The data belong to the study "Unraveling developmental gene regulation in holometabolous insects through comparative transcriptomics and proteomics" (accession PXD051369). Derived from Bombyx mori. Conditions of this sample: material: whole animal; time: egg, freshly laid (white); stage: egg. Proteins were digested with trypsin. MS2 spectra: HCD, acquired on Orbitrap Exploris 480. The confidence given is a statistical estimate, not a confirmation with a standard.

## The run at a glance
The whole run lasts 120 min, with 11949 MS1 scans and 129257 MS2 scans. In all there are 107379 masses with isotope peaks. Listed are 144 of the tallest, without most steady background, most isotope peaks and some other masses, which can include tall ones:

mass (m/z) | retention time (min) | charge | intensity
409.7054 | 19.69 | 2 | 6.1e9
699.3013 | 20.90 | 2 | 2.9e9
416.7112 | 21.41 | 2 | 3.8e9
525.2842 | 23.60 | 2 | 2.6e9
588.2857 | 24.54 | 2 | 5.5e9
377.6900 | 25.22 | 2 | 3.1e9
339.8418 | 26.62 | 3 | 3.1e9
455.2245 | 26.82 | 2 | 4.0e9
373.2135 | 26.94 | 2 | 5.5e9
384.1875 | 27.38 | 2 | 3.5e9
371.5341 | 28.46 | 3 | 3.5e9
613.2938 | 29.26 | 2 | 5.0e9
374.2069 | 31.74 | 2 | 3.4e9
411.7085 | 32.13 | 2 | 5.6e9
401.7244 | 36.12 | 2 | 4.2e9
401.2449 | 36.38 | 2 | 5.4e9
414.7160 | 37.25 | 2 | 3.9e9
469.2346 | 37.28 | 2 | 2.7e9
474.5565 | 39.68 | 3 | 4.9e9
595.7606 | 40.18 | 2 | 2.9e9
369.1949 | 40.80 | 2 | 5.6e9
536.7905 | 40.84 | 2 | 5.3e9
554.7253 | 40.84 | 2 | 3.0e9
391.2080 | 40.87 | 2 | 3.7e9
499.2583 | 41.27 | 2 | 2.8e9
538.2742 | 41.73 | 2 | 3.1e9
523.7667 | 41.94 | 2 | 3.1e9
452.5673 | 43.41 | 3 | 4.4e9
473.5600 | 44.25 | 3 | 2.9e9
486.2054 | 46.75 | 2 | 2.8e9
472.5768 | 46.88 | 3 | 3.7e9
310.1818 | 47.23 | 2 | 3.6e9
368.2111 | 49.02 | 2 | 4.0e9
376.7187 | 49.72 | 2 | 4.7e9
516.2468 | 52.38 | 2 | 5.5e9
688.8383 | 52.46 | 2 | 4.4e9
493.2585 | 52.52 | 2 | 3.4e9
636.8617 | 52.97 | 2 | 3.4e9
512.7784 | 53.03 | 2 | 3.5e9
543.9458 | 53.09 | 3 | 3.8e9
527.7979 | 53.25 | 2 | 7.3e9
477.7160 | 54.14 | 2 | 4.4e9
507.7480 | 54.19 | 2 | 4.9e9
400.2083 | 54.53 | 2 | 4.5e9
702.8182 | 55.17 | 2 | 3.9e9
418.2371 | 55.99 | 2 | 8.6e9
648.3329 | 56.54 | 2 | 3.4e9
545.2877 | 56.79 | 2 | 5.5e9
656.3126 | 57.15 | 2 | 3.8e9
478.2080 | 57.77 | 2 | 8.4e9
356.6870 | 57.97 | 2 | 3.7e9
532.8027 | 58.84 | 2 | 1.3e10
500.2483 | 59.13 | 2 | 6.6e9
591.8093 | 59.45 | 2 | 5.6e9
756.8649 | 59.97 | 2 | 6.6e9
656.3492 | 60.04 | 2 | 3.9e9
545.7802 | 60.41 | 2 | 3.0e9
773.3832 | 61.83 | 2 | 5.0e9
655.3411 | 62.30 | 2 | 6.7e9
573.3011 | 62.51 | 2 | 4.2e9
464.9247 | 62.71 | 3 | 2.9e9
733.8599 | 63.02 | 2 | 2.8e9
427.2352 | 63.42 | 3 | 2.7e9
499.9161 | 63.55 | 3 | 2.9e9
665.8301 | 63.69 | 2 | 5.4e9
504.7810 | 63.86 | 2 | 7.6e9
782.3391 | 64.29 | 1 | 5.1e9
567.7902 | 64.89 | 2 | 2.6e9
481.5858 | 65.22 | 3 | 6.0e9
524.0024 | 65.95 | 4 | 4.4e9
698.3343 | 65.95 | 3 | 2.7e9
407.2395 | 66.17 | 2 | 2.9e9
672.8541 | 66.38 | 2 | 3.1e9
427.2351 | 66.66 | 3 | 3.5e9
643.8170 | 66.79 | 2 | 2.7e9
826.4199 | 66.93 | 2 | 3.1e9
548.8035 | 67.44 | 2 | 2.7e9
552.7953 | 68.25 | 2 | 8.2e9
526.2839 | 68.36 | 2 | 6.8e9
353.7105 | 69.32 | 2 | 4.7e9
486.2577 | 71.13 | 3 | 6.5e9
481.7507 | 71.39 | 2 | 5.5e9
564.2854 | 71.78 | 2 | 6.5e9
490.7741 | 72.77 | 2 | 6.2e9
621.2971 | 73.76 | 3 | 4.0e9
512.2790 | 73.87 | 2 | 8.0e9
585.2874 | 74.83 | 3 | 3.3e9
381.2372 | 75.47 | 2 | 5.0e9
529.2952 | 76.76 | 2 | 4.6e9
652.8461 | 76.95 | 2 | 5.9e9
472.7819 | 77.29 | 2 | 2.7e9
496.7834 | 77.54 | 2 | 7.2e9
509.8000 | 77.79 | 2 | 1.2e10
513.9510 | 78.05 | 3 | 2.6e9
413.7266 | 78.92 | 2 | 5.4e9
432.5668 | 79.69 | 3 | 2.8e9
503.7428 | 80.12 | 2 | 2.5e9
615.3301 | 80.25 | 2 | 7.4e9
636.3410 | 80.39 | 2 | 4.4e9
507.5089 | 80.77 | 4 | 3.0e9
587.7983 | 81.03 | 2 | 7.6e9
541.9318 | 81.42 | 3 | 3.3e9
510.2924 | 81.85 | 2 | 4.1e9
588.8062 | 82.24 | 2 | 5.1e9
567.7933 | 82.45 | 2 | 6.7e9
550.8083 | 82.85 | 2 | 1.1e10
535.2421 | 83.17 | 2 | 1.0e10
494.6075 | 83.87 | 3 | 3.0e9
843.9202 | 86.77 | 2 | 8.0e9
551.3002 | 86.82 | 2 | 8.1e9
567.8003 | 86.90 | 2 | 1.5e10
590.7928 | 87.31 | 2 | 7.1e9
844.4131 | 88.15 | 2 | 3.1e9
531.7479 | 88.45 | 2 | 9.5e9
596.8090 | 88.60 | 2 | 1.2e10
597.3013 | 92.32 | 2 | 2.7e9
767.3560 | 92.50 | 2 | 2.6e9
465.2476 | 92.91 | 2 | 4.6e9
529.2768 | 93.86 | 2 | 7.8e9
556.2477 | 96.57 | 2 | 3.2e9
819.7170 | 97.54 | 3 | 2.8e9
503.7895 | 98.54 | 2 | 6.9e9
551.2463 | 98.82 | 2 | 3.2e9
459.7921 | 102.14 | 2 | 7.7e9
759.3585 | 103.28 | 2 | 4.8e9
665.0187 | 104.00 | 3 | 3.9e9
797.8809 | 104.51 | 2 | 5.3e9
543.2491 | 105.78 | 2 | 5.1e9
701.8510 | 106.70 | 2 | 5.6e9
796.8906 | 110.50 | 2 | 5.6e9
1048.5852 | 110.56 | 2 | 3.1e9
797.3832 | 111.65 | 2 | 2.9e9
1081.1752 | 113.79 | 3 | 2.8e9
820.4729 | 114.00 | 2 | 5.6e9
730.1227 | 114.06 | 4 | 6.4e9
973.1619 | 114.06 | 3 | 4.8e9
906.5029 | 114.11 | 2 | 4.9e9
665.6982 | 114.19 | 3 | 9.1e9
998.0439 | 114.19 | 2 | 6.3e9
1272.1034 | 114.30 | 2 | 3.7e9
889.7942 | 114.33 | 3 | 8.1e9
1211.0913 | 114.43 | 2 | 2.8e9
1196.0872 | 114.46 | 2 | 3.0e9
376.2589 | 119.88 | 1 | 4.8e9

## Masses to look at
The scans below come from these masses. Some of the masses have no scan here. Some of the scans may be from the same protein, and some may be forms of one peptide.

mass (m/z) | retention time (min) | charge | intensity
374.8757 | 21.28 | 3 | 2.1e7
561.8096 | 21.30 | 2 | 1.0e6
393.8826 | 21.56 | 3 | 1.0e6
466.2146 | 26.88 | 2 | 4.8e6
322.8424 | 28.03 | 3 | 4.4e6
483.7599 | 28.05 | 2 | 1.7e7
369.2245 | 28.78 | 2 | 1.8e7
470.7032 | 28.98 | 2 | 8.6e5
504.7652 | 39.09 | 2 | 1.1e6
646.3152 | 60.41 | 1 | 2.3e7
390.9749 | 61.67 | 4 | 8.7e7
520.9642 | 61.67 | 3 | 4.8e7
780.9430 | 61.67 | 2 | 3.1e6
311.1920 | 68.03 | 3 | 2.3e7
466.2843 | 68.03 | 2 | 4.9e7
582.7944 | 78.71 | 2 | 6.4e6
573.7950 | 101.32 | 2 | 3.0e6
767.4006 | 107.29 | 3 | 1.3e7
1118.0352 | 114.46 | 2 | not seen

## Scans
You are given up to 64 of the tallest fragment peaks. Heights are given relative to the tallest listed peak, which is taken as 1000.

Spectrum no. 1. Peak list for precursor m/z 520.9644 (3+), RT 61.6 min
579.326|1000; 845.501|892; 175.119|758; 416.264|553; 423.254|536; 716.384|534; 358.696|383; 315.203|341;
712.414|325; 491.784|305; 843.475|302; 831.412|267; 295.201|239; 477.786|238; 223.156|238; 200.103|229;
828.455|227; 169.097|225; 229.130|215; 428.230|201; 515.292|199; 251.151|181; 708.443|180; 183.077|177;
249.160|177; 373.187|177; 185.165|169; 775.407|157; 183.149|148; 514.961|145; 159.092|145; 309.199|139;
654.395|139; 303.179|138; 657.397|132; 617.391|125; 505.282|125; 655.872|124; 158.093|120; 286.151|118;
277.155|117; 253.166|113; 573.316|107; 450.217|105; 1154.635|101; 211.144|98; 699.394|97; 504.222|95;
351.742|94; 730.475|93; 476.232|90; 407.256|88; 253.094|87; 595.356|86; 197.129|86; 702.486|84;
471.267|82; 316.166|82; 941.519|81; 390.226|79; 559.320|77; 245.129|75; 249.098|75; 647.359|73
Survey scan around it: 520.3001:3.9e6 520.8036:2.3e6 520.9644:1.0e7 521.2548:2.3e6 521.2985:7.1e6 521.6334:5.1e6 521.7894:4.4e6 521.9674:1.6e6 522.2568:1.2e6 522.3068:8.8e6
What each peak is: y1 (175.12) | y2 (303.18) | y3 (416.26) | y4 (579.33) | y5 (716.38) | y5++ (358.70) | y6 (831.41) | y9 (1154.64) | y10++ (655.87) | y11++ (712.41) | b2 (251.15) | b3 (407.26) | b5 (617.39) | b5++ (309.20) | b6 (730.48) | b7 (845.50) | b7++ (423.25) | b8++ (491.78) | b9++ (573.32) | y1-NH3 (158.09) | y2-NH3 (286.15) | y10-NH3++ (647.36) | b3-NH3 (390.23) | a2 (223.16) | p-H2O+++ (514.96) | p-NH3+++ (515.29) | PL-CO internal (183.15) | PL internal (211.14) | YL-CO internal (249.16) | DH internal (253.09) | YL internal (277.16)
Best hit: HLRPLLDHYLQR, probability 0.99
From: Ecdysteroid 22-phosphate (eck, Q0PCR8)

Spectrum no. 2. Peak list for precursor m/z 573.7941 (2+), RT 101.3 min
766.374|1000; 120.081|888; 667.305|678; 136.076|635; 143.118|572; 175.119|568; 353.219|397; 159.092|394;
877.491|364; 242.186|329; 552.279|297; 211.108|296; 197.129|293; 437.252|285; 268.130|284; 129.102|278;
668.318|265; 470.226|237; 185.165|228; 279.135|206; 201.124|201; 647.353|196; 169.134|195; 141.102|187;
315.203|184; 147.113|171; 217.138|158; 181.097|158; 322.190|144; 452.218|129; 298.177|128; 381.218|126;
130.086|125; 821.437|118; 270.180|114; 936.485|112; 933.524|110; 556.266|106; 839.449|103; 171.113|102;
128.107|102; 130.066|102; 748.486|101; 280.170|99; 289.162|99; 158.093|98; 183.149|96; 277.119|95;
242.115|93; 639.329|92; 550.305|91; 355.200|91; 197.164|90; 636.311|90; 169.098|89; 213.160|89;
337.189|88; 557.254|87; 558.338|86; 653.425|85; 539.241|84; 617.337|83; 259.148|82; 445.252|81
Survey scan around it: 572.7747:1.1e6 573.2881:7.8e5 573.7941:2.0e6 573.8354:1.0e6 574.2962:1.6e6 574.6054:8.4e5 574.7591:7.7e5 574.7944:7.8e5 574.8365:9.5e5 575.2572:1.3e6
What each peak is: y1 (175.12) | y3 (437.25) | y4 (552.28) | y5 (667.31) | y6 (766.37) | y8 (936.49) | b2 (211.11) | b3 (268.13) | b4 (381.22) | y1-NH3 (158.09) | a4 (353.22) | GIV internal (270.18) | imm Y (136.08)
Best hit: IN[Ammonia-loss]GIVDDYVR, probability 0.75
From: Ecdysteroid 22-phosphate (eck, Q0PCR8), if the peptide is right

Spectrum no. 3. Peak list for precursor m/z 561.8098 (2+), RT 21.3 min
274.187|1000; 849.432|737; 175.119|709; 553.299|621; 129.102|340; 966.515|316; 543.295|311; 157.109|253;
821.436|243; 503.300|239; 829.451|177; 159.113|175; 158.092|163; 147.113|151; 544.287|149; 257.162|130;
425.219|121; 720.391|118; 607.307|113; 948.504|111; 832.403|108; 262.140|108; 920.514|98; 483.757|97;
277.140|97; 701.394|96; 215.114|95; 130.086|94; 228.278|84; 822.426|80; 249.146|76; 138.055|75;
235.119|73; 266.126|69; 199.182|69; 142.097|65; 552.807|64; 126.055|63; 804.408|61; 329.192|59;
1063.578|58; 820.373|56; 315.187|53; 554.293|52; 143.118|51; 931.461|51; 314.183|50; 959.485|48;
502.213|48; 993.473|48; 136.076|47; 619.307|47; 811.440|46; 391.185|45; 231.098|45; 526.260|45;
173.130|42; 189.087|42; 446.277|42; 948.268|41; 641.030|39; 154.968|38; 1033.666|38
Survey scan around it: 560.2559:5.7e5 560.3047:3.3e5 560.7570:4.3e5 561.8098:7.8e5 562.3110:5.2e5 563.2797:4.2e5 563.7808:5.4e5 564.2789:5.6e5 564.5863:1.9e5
What each peak is: y1 (175.12) | y2 (274.19) | y7 (701.39) | y8 (829.45) | y9 (966.52) | y9++ (483.76) | b6 (607.31) | b7 (720.39) | b8 (849.43) | b8++ (425.22) | b9 (948.50) | y1-H2O (157.11) | y1-NH3 (158.09) | y2-NH3 (257.16) | y8-H2O (811.44) | b2-NH3 (277.14) | b8-NH3 (832.40) | a8 (821.44) | p-H2O++ (552.81) | p-NH3++ (553.30) | HQ internal (266.13)
Best hit: RHQGGALEVR, probability 0.99
From: Ecdysteroid 22-phosphate (eck, Q0PCR8)

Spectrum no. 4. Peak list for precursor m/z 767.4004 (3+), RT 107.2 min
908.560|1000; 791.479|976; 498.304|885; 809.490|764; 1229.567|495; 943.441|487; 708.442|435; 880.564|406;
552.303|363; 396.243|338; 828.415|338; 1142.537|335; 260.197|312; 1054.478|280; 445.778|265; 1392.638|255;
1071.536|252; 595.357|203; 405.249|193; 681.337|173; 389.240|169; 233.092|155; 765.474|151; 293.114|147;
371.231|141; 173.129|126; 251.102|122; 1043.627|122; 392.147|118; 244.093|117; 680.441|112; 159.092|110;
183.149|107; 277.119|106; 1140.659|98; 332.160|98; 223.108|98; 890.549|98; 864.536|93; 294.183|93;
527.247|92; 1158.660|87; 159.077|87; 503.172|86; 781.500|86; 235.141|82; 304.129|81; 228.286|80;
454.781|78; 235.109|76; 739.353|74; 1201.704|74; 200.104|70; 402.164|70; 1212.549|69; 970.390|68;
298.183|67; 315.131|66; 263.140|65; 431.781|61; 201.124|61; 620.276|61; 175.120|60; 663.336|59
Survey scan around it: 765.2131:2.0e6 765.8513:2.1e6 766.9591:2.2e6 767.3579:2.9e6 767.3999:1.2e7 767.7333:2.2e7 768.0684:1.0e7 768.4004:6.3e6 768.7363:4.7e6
What each peak is: y2 (260.20) | y3 (389.24) | y4 (552.30) | y6 (828.42) | y7 (943.44) | y9 (1142.54) | y10 (1229.57) | y11 (1392.64) | b4 (498.30) | b5 (595.36) | b5++ (298.18) | b6 (708.44) | b7 (809.49) | b7++ (405.25) | b8 (908.56) | b8++ (454.78) | b10 (1158.66) | y3-H2O (371.23) | y5-H2O (663.34) | y8-NH3 (1054.48) | y8-H2O++ (527.25) | y10-NH3 (1212.55) | b7-H2O (791.48) | b7-H2O++ (396.24) | b8-H2O (890.55) | b8-H2O++ (445.78) | a8 (880.56) | SA internal (159.08) | TV-CO internal (173.13) | AQ internal (200.10) | TV internal (201.12) | YS-CO internal (223.11) | YS-H2O internal (233.09) | QD internal (244.09) | YS internal (251.10) | VY internal (263.14) | FE internal (277.12) | EY internal (293.11) | AQD internal (315.13) | DFE internal (392.15) | SAQD internal (402.16)
Best hit: LRLDPLTVYSAQDFEYELK, probability 0.99
From: Ecdysteroid 22-phosphate (eck, Q0PCR8)

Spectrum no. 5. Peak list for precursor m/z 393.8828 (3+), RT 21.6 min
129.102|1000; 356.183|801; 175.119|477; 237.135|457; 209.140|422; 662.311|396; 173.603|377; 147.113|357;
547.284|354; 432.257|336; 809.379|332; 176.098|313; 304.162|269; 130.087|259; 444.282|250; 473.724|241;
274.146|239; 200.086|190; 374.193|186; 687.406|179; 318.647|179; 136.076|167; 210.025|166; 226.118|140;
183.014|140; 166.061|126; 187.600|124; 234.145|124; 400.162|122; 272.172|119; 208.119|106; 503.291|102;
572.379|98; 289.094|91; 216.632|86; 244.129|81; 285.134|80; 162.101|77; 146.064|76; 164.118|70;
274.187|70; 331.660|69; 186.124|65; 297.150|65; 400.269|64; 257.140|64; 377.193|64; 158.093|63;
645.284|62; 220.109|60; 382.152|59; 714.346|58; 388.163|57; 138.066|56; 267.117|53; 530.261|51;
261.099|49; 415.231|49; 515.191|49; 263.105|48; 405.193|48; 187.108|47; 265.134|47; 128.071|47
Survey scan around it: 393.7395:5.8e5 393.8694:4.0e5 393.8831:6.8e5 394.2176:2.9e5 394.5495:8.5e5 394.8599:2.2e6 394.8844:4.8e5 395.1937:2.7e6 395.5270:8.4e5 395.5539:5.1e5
What each peak is: none
Best hit: no reliable match

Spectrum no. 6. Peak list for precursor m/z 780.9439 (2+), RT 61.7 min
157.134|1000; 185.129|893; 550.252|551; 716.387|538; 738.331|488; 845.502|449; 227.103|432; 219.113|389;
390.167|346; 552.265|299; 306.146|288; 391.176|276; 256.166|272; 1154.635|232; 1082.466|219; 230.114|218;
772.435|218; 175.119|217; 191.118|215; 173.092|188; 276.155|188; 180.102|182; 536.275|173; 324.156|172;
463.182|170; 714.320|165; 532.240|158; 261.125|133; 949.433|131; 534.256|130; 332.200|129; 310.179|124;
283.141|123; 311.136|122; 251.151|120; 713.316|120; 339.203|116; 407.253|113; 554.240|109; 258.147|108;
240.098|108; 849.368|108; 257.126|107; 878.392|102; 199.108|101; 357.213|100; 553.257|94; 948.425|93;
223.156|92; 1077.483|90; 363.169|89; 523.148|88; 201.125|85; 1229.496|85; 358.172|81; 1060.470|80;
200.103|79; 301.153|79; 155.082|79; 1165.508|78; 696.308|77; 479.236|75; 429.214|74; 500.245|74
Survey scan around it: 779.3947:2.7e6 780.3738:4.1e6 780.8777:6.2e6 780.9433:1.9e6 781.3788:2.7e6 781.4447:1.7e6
The same neutral mass as scan 1, at another charge and at about the same time. The peaks in common include scan 1's b2, b3, b7, y1, y5 and y9.
What each peak is: y1 (175.12) | y5 (716.39) | y9 (1154.64) | b2 (251.15) | b3 (407.25) | b7 (845.50) | a2 (223.16) | p-NH3++ (772.44)
Best hit: HLRPLLDHYLQR, probability 0.90
From: Ecdysteroid 22-phosphate (eck, Q0PCR8)

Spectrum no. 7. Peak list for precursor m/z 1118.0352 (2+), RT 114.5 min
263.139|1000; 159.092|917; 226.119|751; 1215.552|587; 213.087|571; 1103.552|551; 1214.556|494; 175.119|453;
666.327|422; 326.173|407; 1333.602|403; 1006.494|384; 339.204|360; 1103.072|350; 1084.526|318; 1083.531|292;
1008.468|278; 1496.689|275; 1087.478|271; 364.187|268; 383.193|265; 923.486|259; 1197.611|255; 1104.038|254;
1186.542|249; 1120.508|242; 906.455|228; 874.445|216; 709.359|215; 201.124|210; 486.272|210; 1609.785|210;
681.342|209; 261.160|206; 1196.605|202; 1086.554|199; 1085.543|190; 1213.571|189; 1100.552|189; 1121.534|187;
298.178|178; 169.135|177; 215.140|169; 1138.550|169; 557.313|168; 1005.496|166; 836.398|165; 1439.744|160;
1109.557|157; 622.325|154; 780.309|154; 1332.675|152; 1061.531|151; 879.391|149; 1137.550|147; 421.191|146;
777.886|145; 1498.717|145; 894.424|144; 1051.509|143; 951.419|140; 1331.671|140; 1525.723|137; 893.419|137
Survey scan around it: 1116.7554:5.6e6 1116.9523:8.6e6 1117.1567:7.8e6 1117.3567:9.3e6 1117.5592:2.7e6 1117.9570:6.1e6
What each peak is: y1 (175.12) | y9 (1087.48) | y10 (1186.54) | y11 (1333.60) | y12 (1496.69) | y13 (1609.79)
Best hit: GSPVADVLYFVFTGSDEEFR, probability 0.90
From: Ecdysteroid 22-phosphate (eck, Q0PCR8)

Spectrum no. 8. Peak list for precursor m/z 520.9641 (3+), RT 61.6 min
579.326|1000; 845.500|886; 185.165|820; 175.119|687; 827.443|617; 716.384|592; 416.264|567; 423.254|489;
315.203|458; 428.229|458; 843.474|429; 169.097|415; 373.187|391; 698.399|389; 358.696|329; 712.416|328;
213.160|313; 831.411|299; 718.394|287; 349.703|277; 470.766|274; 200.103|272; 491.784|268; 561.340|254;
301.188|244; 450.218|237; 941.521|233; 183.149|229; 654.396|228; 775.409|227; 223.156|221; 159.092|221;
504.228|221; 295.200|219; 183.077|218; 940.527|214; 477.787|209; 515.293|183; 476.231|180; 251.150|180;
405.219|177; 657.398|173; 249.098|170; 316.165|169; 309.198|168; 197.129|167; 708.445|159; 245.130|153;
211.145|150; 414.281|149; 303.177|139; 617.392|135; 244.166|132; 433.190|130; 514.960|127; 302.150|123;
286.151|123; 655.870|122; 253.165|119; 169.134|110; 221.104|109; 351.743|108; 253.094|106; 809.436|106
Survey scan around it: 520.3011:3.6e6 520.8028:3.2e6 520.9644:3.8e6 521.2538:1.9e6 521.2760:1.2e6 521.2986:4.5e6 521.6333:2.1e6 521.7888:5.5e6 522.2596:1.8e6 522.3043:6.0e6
The same precursor as scan 1 and at about the same time. Shared peaks include that scan's y2, y3, y4, y5, y5++, y6, y10++ and y11++.
What each peak is: y1 (175.12) | y2 (303.18) | y3 (416.26) | y4 (579.33) | y5 (716.38) | y5++ (358.70) | y6 (831.41) | y10++ (655.87) | y11++ (712.42) | b2 (251.15) | b5 (617.39) | b5++ (309.20) | b7 (845.50) | b7++ (423.25) | b8++ (491.78) | y2-NH3 (286.15) | a2 (223.16) | p-H2O+++ (514.96) | p-NH3+++ (515.29)
Best hit: HLRPLLDHYLQR, probability 0.99
From: Ecdysteroid 22-phosphate (eck, Q0PCR8)
Likely interfering peptide: VLEHFLGPK [z=2] - b2 (213.16) | y2 (244.17) | y3 (301.19) | y5 (561.34) | y6 (698.40) | y7 (827.44) | y8 (940.53)

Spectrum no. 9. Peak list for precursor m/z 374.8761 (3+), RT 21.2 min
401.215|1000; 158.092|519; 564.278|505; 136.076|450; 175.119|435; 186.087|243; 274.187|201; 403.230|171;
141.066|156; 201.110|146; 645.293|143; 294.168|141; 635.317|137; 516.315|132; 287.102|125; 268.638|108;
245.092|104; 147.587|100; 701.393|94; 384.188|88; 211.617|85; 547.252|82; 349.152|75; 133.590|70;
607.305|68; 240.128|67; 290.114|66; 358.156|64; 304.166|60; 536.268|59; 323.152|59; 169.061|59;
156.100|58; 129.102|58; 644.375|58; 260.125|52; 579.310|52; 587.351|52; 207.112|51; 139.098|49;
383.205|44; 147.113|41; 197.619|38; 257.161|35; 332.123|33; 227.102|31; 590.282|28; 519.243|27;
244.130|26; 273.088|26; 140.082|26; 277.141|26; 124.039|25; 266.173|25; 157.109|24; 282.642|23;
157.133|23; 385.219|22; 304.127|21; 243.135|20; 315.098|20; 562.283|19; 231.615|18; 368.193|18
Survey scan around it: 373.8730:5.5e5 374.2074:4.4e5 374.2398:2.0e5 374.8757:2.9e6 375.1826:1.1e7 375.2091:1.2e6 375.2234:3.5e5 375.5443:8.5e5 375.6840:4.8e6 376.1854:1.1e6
The same neutral mass as scan 3, in a different charge state and at about the same time. The peaks in common include that scan's b6, y1, y2 and y7.
What each peak is: y1 (175.12) | y2 (274.19) | y3 (403.23) | y4 (516.32) | y5 (587.35) | y6 (644.38) | y7 (701.39) | b2 (294.17) | b2++ (147.59) | b3++ (211.62) | b4++ (240.13) | b5 (536.27) | b5++ (268.64) | b6 (607.31) | y1-H2O (157.11) | y1-NH3 (158.09) | y2-NH3 (257.16) | y3-H2O (385.22) | b2-NH3 (277.14) | b4-NH3++ (231.62) | b5-NH3 (519.24) | b5-NH3++ (260.13) | b6-NH3 (590.28) | a2 (266.17) | a6 (579.31) | GGA internal (186.09)
Best hit: RHQGGALEVR, probability 0.99
From: Ecdysteroid 22-phosphate (eck, Q0PCR8)

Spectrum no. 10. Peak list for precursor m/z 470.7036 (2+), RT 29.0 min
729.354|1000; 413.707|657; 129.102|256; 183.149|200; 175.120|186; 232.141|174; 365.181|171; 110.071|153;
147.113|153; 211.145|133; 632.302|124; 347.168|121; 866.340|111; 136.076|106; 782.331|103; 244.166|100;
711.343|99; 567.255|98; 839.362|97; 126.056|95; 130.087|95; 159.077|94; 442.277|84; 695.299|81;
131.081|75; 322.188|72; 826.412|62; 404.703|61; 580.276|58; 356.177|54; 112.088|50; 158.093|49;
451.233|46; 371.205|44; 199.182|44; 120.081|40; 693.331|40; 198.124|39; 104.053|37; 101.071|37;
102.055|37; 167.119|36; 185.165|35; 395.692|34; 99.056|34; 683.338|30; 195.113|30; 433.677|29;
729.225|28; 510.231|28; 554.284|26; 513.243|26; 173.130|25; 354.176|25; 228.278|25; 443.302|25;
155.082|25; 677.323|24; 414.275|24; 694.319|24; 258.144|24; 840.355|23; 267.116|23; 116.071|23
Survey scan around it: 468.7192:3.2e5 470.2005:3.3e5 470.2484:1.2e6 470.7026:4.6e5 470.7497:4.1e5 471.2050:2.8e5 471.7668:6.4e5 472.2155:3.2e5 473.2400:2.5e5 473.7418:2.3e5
What each peak is: y1 (175.12) | y2 (322.19) | y3 (451.23) | y4 (580.28) | y5 (695.30) | y6 (782.33) | y7 (839.36) | b2 (159.08) | y1-NH3 (158.09) | a2 (131.08) | imm E (102.06) | imm R-NH3 (112.09) | imm F (120.08)
Best hit: TGSDEEFR, probability 0.99
From: Ecdysteroid 22-phosphate (eck, Q0PCR8)

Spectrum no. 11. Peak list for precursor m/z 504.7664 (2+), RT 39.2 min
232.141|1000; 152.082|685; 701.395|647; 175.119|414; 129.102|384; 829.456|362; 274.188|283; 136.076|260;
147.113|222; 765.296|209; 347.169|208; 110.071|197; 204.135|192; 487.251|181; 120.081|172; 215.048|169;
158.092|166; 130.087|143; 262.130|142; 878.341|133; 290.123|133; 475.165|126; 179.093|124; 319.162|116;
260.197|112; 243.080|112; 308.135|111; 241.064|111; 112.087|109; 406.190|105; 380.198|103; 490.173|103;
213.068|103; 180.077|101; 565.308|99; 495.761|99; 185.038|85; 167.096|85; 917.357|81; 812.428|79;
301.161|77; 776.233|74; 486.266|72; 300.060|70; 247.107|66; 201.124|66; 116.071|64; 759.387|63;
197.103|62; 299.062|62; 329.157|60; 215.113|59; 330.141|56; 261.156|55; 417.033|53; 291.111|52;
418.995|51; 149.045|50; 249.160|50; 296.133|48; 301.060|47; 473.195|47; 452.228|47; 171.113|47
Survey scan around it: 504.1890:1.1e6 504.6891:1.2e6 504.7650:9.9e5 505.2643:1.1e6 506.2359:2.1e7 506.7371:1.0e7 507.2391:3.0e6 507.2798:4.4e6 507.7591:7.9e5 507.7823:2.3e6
Relative to scan 3, this peptide measures about 114.09 Da lighter. Shared peaks include that scan's y1, y2, y7 and y8.
What each peak is: y1 (175.12) | y2 (274.19) | y7 (701.40) | y8 (829.46) | b1 (180.08) | b2 (308.14) | y1-NH3 (158.09) | y8-NH3 (812.43) | b2-H2O (290.12) | b2-NH3 (291.11) | a1 (152.08) | p-H2O++ (495.76) | imm H (110.07) | imm R-NH3 (112.09)
Best hit: [Acetyl]-HQGGALEVR, probability 0.85
From: Ecdysteroid 22-phosphate (eck, Q0PCR8)

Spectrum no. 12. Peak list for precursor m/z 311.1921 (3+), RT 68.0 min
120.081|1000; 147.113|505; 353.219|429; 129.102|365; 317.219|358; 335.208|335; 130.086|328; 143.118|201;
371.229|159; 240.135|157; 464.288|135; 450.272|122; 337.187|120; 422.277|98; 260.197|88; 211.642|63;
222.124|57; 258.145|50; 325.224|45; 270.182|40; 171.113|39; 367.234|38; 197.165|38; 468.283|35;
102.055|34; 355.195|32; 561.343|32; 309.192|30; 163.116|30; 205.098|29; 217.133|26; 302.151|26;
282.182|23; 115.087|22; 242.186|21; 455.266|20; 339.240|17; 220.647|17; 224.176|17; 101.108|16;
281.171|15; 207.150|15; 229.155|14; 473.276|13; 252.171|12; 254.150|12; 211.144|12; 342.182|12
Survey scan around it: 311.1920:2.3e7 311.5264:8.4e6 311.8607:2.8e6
What each peak is: y1 (147.11) | y2 (260.20) | y3 (317.22) | y4 (464.29) | y5 (561.34) | y5++ (281.17) | b2 (258.15) | b3 (371.23) | b4 (468.28) | y1-H2O (129.10) | y1-NH3 (130.09) | y2-H2O (242.19) | b2-H2O (240.14) | b3-H2O (353.22) | b4-H2O (450.27) | a1 (102.06) | GL-CO internal (143.12) | GL internal (171.11) | FG internal (205.10) | LP internal (211.14) | PFG internal (302.15) | KLP internal (339.24) | imm K (101.11) | imm F (120.08)
Best hit: EKLPFGLK, probability 0.99
From: Ecdysteroid 22-phosphate (eck, Q0PCR8)

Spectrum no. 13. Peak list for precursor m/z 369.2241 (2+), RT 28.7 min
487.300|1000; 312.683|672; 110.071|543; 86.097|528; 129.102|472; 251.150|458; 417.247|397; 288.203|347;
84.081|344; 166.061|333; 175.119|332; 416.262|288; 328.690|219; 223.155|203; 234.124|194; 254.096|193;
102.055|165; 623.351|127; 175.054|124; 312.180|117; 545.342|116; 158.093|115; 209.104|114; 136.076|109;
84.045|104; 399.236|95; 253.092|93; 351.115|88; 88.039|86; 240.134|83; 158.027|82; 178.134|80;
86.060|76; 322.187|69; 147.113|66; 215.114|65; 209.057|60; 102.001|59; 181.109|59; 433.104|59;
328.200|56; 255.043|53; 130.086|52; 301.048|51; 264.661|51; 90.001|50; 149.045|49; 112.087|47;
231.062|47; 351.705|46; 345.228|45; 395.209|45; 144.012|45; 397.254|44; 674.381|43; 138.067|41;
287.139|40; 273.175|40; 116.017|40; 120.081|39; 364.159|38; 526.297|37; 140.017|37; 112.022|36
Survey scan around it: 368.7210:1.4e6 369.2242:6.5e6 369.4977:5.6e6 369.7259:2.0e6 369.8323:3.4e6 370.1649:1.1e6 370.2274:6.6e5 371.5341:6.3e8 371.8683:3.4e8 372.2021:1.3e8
What each peak is: y1 (175.12) | y3 (345.23) | y4 (416.26) | y5 (487.30) | y6++ (312.68) | b2 (251.15) | b3 (322.19) | y1-NH3 (158.09) | y2-NH3 (215.11) | y3-NH3 (328.20) | y4-NH3 (399.24) | a2 (223.16) | HA-CO internal (181.11) | HA internal (209.10) | imm L/I (86.10) | imm H (110.07) | imm R-NH3 (112.09)
Best hit: LHAALGR, probability 0.85
From: Ecdysteroid 22-phosphate (eck, Q0PCR8)

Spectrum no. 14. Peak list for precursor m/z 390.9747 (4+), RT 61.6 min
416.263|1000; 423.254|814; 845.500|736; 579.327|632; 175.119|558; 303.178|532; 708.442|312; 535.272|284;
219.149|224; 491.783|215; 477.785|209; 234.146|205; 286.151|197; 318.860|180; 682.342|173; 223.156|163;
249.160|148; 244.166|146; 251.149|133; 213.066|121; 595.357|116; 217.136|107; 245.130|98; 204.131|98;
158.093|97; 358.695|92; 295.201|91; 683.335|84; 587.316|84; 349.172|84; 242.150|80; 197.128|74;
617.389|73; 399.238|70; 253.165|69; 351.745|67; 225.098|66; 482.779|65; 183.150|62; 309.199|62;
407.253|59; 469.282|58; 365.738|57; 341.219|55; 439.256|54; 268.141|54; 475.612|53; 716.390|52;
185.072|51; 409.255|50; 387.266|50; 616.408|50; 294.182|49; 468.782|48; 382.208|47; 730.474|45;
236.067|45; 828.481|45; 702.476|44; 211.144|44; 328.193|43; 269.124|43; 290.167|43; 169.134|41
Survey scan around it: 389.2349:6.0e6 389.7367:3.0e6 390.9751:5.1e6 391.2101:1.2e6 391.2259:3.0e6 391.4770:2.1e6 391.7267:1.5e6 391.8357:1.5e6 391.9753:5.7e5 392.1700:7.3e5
The same neutral mass as scan 8, in a different charge state and at about the same time. Recurring here: scan 8's b7++, b8++, y1, y2, y3, y4, y5 and y5++.
What each peak is: y1 (175.12) | y2 (303.18) | y3 (416.26) | y4 (579.33) | y4++ (290.17) | y5 (716.39) | y5++ (358.70) | b2 (251.15) | b3 (407.25) | b3++ (204.13) | b5 (617.39) | b5++ (309.20) | b6 (730.47) | b6++ (365.74) | b6+++ (244.17) | b7 (845.50) | b7++ (423.25) | b8++ (491.78) | b8+++ (328.19) | y1-NH3 (158.09) | y2-NH3 (286.15) | y3-NH3 (399.24) | b7-NH3 (828.48) | b8-H2O++ (482.78) | a2 (223.16) | a6 (702.48) | PL-CO internal (183.15) | PL internal (211.14) | LQ internal (242.15) | PLLD internal (439.26)
Best hit: HLRPLLDHYLQR, probability 0.99
From: Ecdysteroid 22-phosphate (eck, Q0PCR8)

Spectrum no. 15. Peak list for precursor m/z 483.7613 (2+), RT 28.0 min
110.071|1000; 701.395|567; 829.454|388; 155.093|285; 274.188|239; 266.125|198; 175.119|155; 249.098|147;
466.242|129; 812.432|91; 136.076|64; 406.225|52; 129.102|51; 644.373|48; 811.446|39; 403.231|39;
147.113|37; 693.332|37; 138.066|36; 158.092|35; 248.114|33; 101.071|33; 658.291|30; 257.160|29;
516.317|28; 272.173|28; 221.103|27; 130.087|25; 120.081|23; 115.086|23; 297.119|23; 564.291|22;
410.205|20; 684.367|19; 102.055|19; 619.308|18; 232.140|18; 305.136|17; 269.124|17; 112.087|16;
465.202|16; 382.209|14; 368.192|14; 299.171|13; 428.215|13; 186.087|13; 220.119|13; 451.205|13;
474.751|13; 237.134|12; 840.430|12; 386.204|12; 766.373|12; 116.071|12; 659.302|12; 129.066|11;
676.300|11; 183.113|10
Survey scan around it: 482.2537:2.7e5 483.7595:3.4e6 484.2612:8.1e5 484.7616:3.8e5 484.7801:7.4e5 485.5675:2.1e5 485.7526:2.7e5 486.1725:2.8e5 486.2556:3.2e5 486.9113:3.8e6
Compared with scan 11, this peptide measures about 42.01 Da lighter. The peaks in common include scan 11's y1, y2, y7 and y8. Moved by the same mass: that scan's b2 to 266.13.
What each peak is: y1 (175.12) | y2 (274.19) | y3 (403.23) | y4 (516.32) | y6 (644.37) | y7 (701.40) | y8 (829.45) | b2 (266.13) | b5 (451.21) | b6 (564.29) | b7 (693.33) | y1-NH3 (158.09) | y2-NH3 (257.16) | y3-NH3 (386.20) | y7-NH3 (684.37) | y8-H2O (811.45) | y8-NH3 (812.43) | y8-H2O++ (406.23) | b2-H2O (248.11) | b2-NH3 (249.10) | b3-H2O (305.14) | b7-NH3 (676.30) | p-H2O++ (474.75) | GA internal (129.07) | QG internal (186.09) | GGAL internal (299.17) | imm Q (101.07) | imm E (102.06) | imm H (110.07) | imm R-NH3 (112.09)
Best hit: HQGGALEVR, probability 0.99
From: Ecdysteroid 22-phosphate (eck, Q0PCR8)

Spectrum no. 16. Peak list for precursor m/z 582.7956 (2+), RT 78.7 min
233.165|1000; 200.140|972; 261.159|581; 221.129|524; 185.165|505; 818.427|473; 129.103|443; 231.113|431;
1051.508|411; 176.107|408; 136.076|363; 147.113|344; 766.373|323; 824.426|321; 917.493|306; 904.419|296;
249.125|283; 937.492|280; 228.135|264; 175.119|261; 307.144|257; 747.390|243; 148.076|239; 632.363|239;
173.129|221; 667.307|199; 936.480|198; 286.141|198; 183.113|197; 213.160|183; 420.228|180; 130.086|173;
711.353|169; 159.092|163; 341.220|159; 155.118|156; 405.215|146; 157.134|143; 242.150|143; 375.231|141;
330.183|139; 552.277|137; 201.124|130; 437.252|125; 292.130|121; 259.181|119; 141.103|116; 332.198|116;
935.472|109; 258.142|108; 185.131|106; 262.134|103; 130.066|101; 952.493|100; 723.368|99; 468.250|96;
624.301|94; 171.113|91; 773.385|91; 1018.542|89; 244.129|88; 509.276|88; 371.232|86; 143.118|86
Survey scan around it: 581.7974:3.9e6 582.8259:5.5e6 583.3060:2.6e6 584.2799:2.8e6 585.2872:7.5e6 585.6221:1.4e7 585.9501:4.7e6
What each peak is: y1 (175.12) | y3 (437.25) | y4 (552.28) | y5 (667.31) | y6 (766.37) | y8 (936.48) | y9 (1051.51) | b3 (286.14) | y3-NH3 (420.23) | a2 (201.12) | a3 (258.14) | imm Y (136.08)
Best hit: IN[Deamidated]GIVDDYVR, probability 0.90
From: Ecdysteroid 22-phosphate (eck, Q0PCR8)

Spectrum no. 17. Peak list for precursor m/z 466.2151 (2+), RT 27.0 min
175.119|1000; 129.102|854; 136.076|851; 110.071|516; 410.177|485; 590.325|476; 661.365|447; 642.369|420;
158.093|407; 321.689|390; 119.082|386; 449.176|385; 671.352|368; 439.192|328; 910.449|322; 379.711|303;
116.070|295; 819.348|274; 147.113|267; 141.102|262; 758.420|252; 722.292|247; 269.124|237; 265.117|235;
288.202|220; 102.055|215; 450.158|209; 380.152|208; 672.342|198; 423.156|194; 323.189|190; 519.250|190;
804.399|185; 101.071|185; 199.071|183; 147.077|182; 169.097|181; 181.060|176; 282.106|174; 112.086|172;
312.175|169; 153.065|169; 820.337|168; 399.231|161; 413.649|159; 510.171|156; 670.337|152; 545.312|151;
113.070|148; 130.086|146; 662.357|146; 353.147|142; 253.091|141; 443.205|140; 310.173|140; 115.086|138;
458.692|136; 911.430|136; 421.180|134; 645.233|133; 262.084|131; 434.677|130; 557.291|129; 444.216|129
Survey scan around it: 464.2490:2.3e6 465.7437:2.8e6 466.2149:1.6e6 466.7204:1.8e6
What each peak is: y1 (175.12) | y2 (312.18) | y5 (670.34) | b2 (262.08) | y1-NH3 (158.09) | imm H (110.07) | imm R-NH3 (112.09)
Best hit: TC[Carbamidomethyl]NLMHR, probability 0.75
From: Ecdysteroid 22-phosphate (eck, Q0PCR8), if the peptide is right

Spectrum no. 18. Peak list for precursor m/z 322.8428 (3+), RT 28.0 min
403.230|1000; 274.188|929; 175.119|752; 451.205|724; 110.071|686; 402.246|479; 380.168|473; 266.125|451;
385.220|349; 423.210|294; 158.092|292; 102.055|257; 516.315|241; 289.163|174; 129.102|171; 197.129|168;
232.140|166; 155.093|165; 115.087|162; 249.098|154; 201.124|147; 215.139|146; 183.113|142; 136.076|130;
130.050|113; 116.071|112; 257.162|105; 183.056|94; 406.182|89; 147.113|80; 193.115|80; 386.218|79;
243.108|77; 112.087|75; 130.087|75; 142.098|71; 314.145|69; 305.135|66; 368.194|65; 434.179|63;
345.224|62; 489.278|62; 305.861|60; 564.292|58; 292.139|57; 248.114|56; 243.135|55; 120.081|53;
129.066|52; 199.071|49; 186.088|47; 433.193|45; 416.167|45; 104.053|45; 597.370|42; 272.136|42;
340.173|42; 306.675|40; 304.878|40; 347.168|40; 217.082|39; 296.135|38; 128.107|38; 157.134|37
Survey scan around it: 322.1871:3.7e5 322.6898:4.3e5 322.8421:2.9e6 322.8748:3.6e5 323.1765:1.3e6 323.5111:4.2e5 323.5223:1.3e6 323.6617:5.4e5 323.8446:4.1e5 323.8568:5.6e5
Same neutral mass as scan 15, at another charge and at about the same time. The peaks in common include that scan's b2, b5, b6, y1, y2, y3 and y4.
What each peak is: y1 (175.12) | y2 (274.19) | y3 (403.23) | y4 (516.32) | b2 (266.13) | b4 (380.17) | b5 (451.21) | b6 (564.29) | b7++ (347.17) | y1-NH3 (158.09) | y2-NH3 (257.16) | y3-H2O (385.22) | y3-H2O++ (193.12) | b2-H2O (248.11) | b2-NH3 (249.10) | b3-H2O (305.14) | b5-H2O (433.19) | b5-NH3 (434.18) | a5 (423.21) | GA internal (129.07) | QG internal (186.09) | LE-CO internal (215.14) | QGG internal (243.11) | LE internal (243.14) | QGGA internal (314.15) | imm E (102.06) | imm H (110.07) | imm R-NH3 (112.09)
Best hit: HQGGALEVR, probability 0.99
From: Ecdysteroid 22-phosphate (eck, Q0PCR8)

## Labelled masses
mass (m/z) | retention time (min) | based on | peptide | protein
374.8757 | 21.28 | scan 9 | RHQGGALEVR | eck
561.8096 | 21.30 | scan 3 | RHQGGALEVR | eck
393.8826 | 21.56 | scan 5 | unassigned | -
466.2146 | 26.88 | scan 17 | TC[Carbamidomethyl]NLMHR (uncertain) | eck, if the peptide is right
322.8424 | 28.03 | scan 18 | HQGGALEVR | eck
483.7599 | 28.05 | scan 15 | HQGGALEVR | eck
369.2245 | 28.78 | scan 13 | LHAALGR | eck
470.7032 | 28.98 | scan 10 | TGSDEEFR | eck
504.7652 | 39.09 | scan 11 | [Acetyl]-HQGGALEVR | eck
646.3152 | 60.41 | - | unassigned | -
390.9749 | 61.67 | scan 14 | HLRPLLDHYLQR | eck
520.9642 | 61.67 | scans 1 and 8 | HLRPLLDHYLQR | eck
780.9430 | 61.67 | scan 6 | HLRPLLDHYLQR | eck
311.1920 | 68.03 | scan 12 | EKLPFGLK | eck
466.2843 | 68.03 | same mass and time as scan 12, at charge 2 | EKLPFGLK | eck
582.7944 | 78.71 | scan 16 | IN[Deamidated]GIVDDYVR | eck
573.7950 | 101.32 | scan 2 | IN[Ammonia-loss]GIVDDYVR (uncertain) | eck, if the peptide is right
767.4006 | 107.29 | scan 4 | LRLDPLTVYSAQDFEYELK | eck
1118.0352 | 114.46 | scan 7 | GSPVADVLYFVFTGSDEEFR | eck

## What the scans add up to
- Scans 1, 3, 4, 6, 7, 8, 9, 10, 11, 12, 13, 14, 15, 16 and 18: 9 peptides of Ecdysteroid 22-phosphate (eck, Q0PCR8). These scans cover residues 248-257, 267-286, 289-334 and 373-382 of its 386 residues. Scans 2 and 17 may belong here too.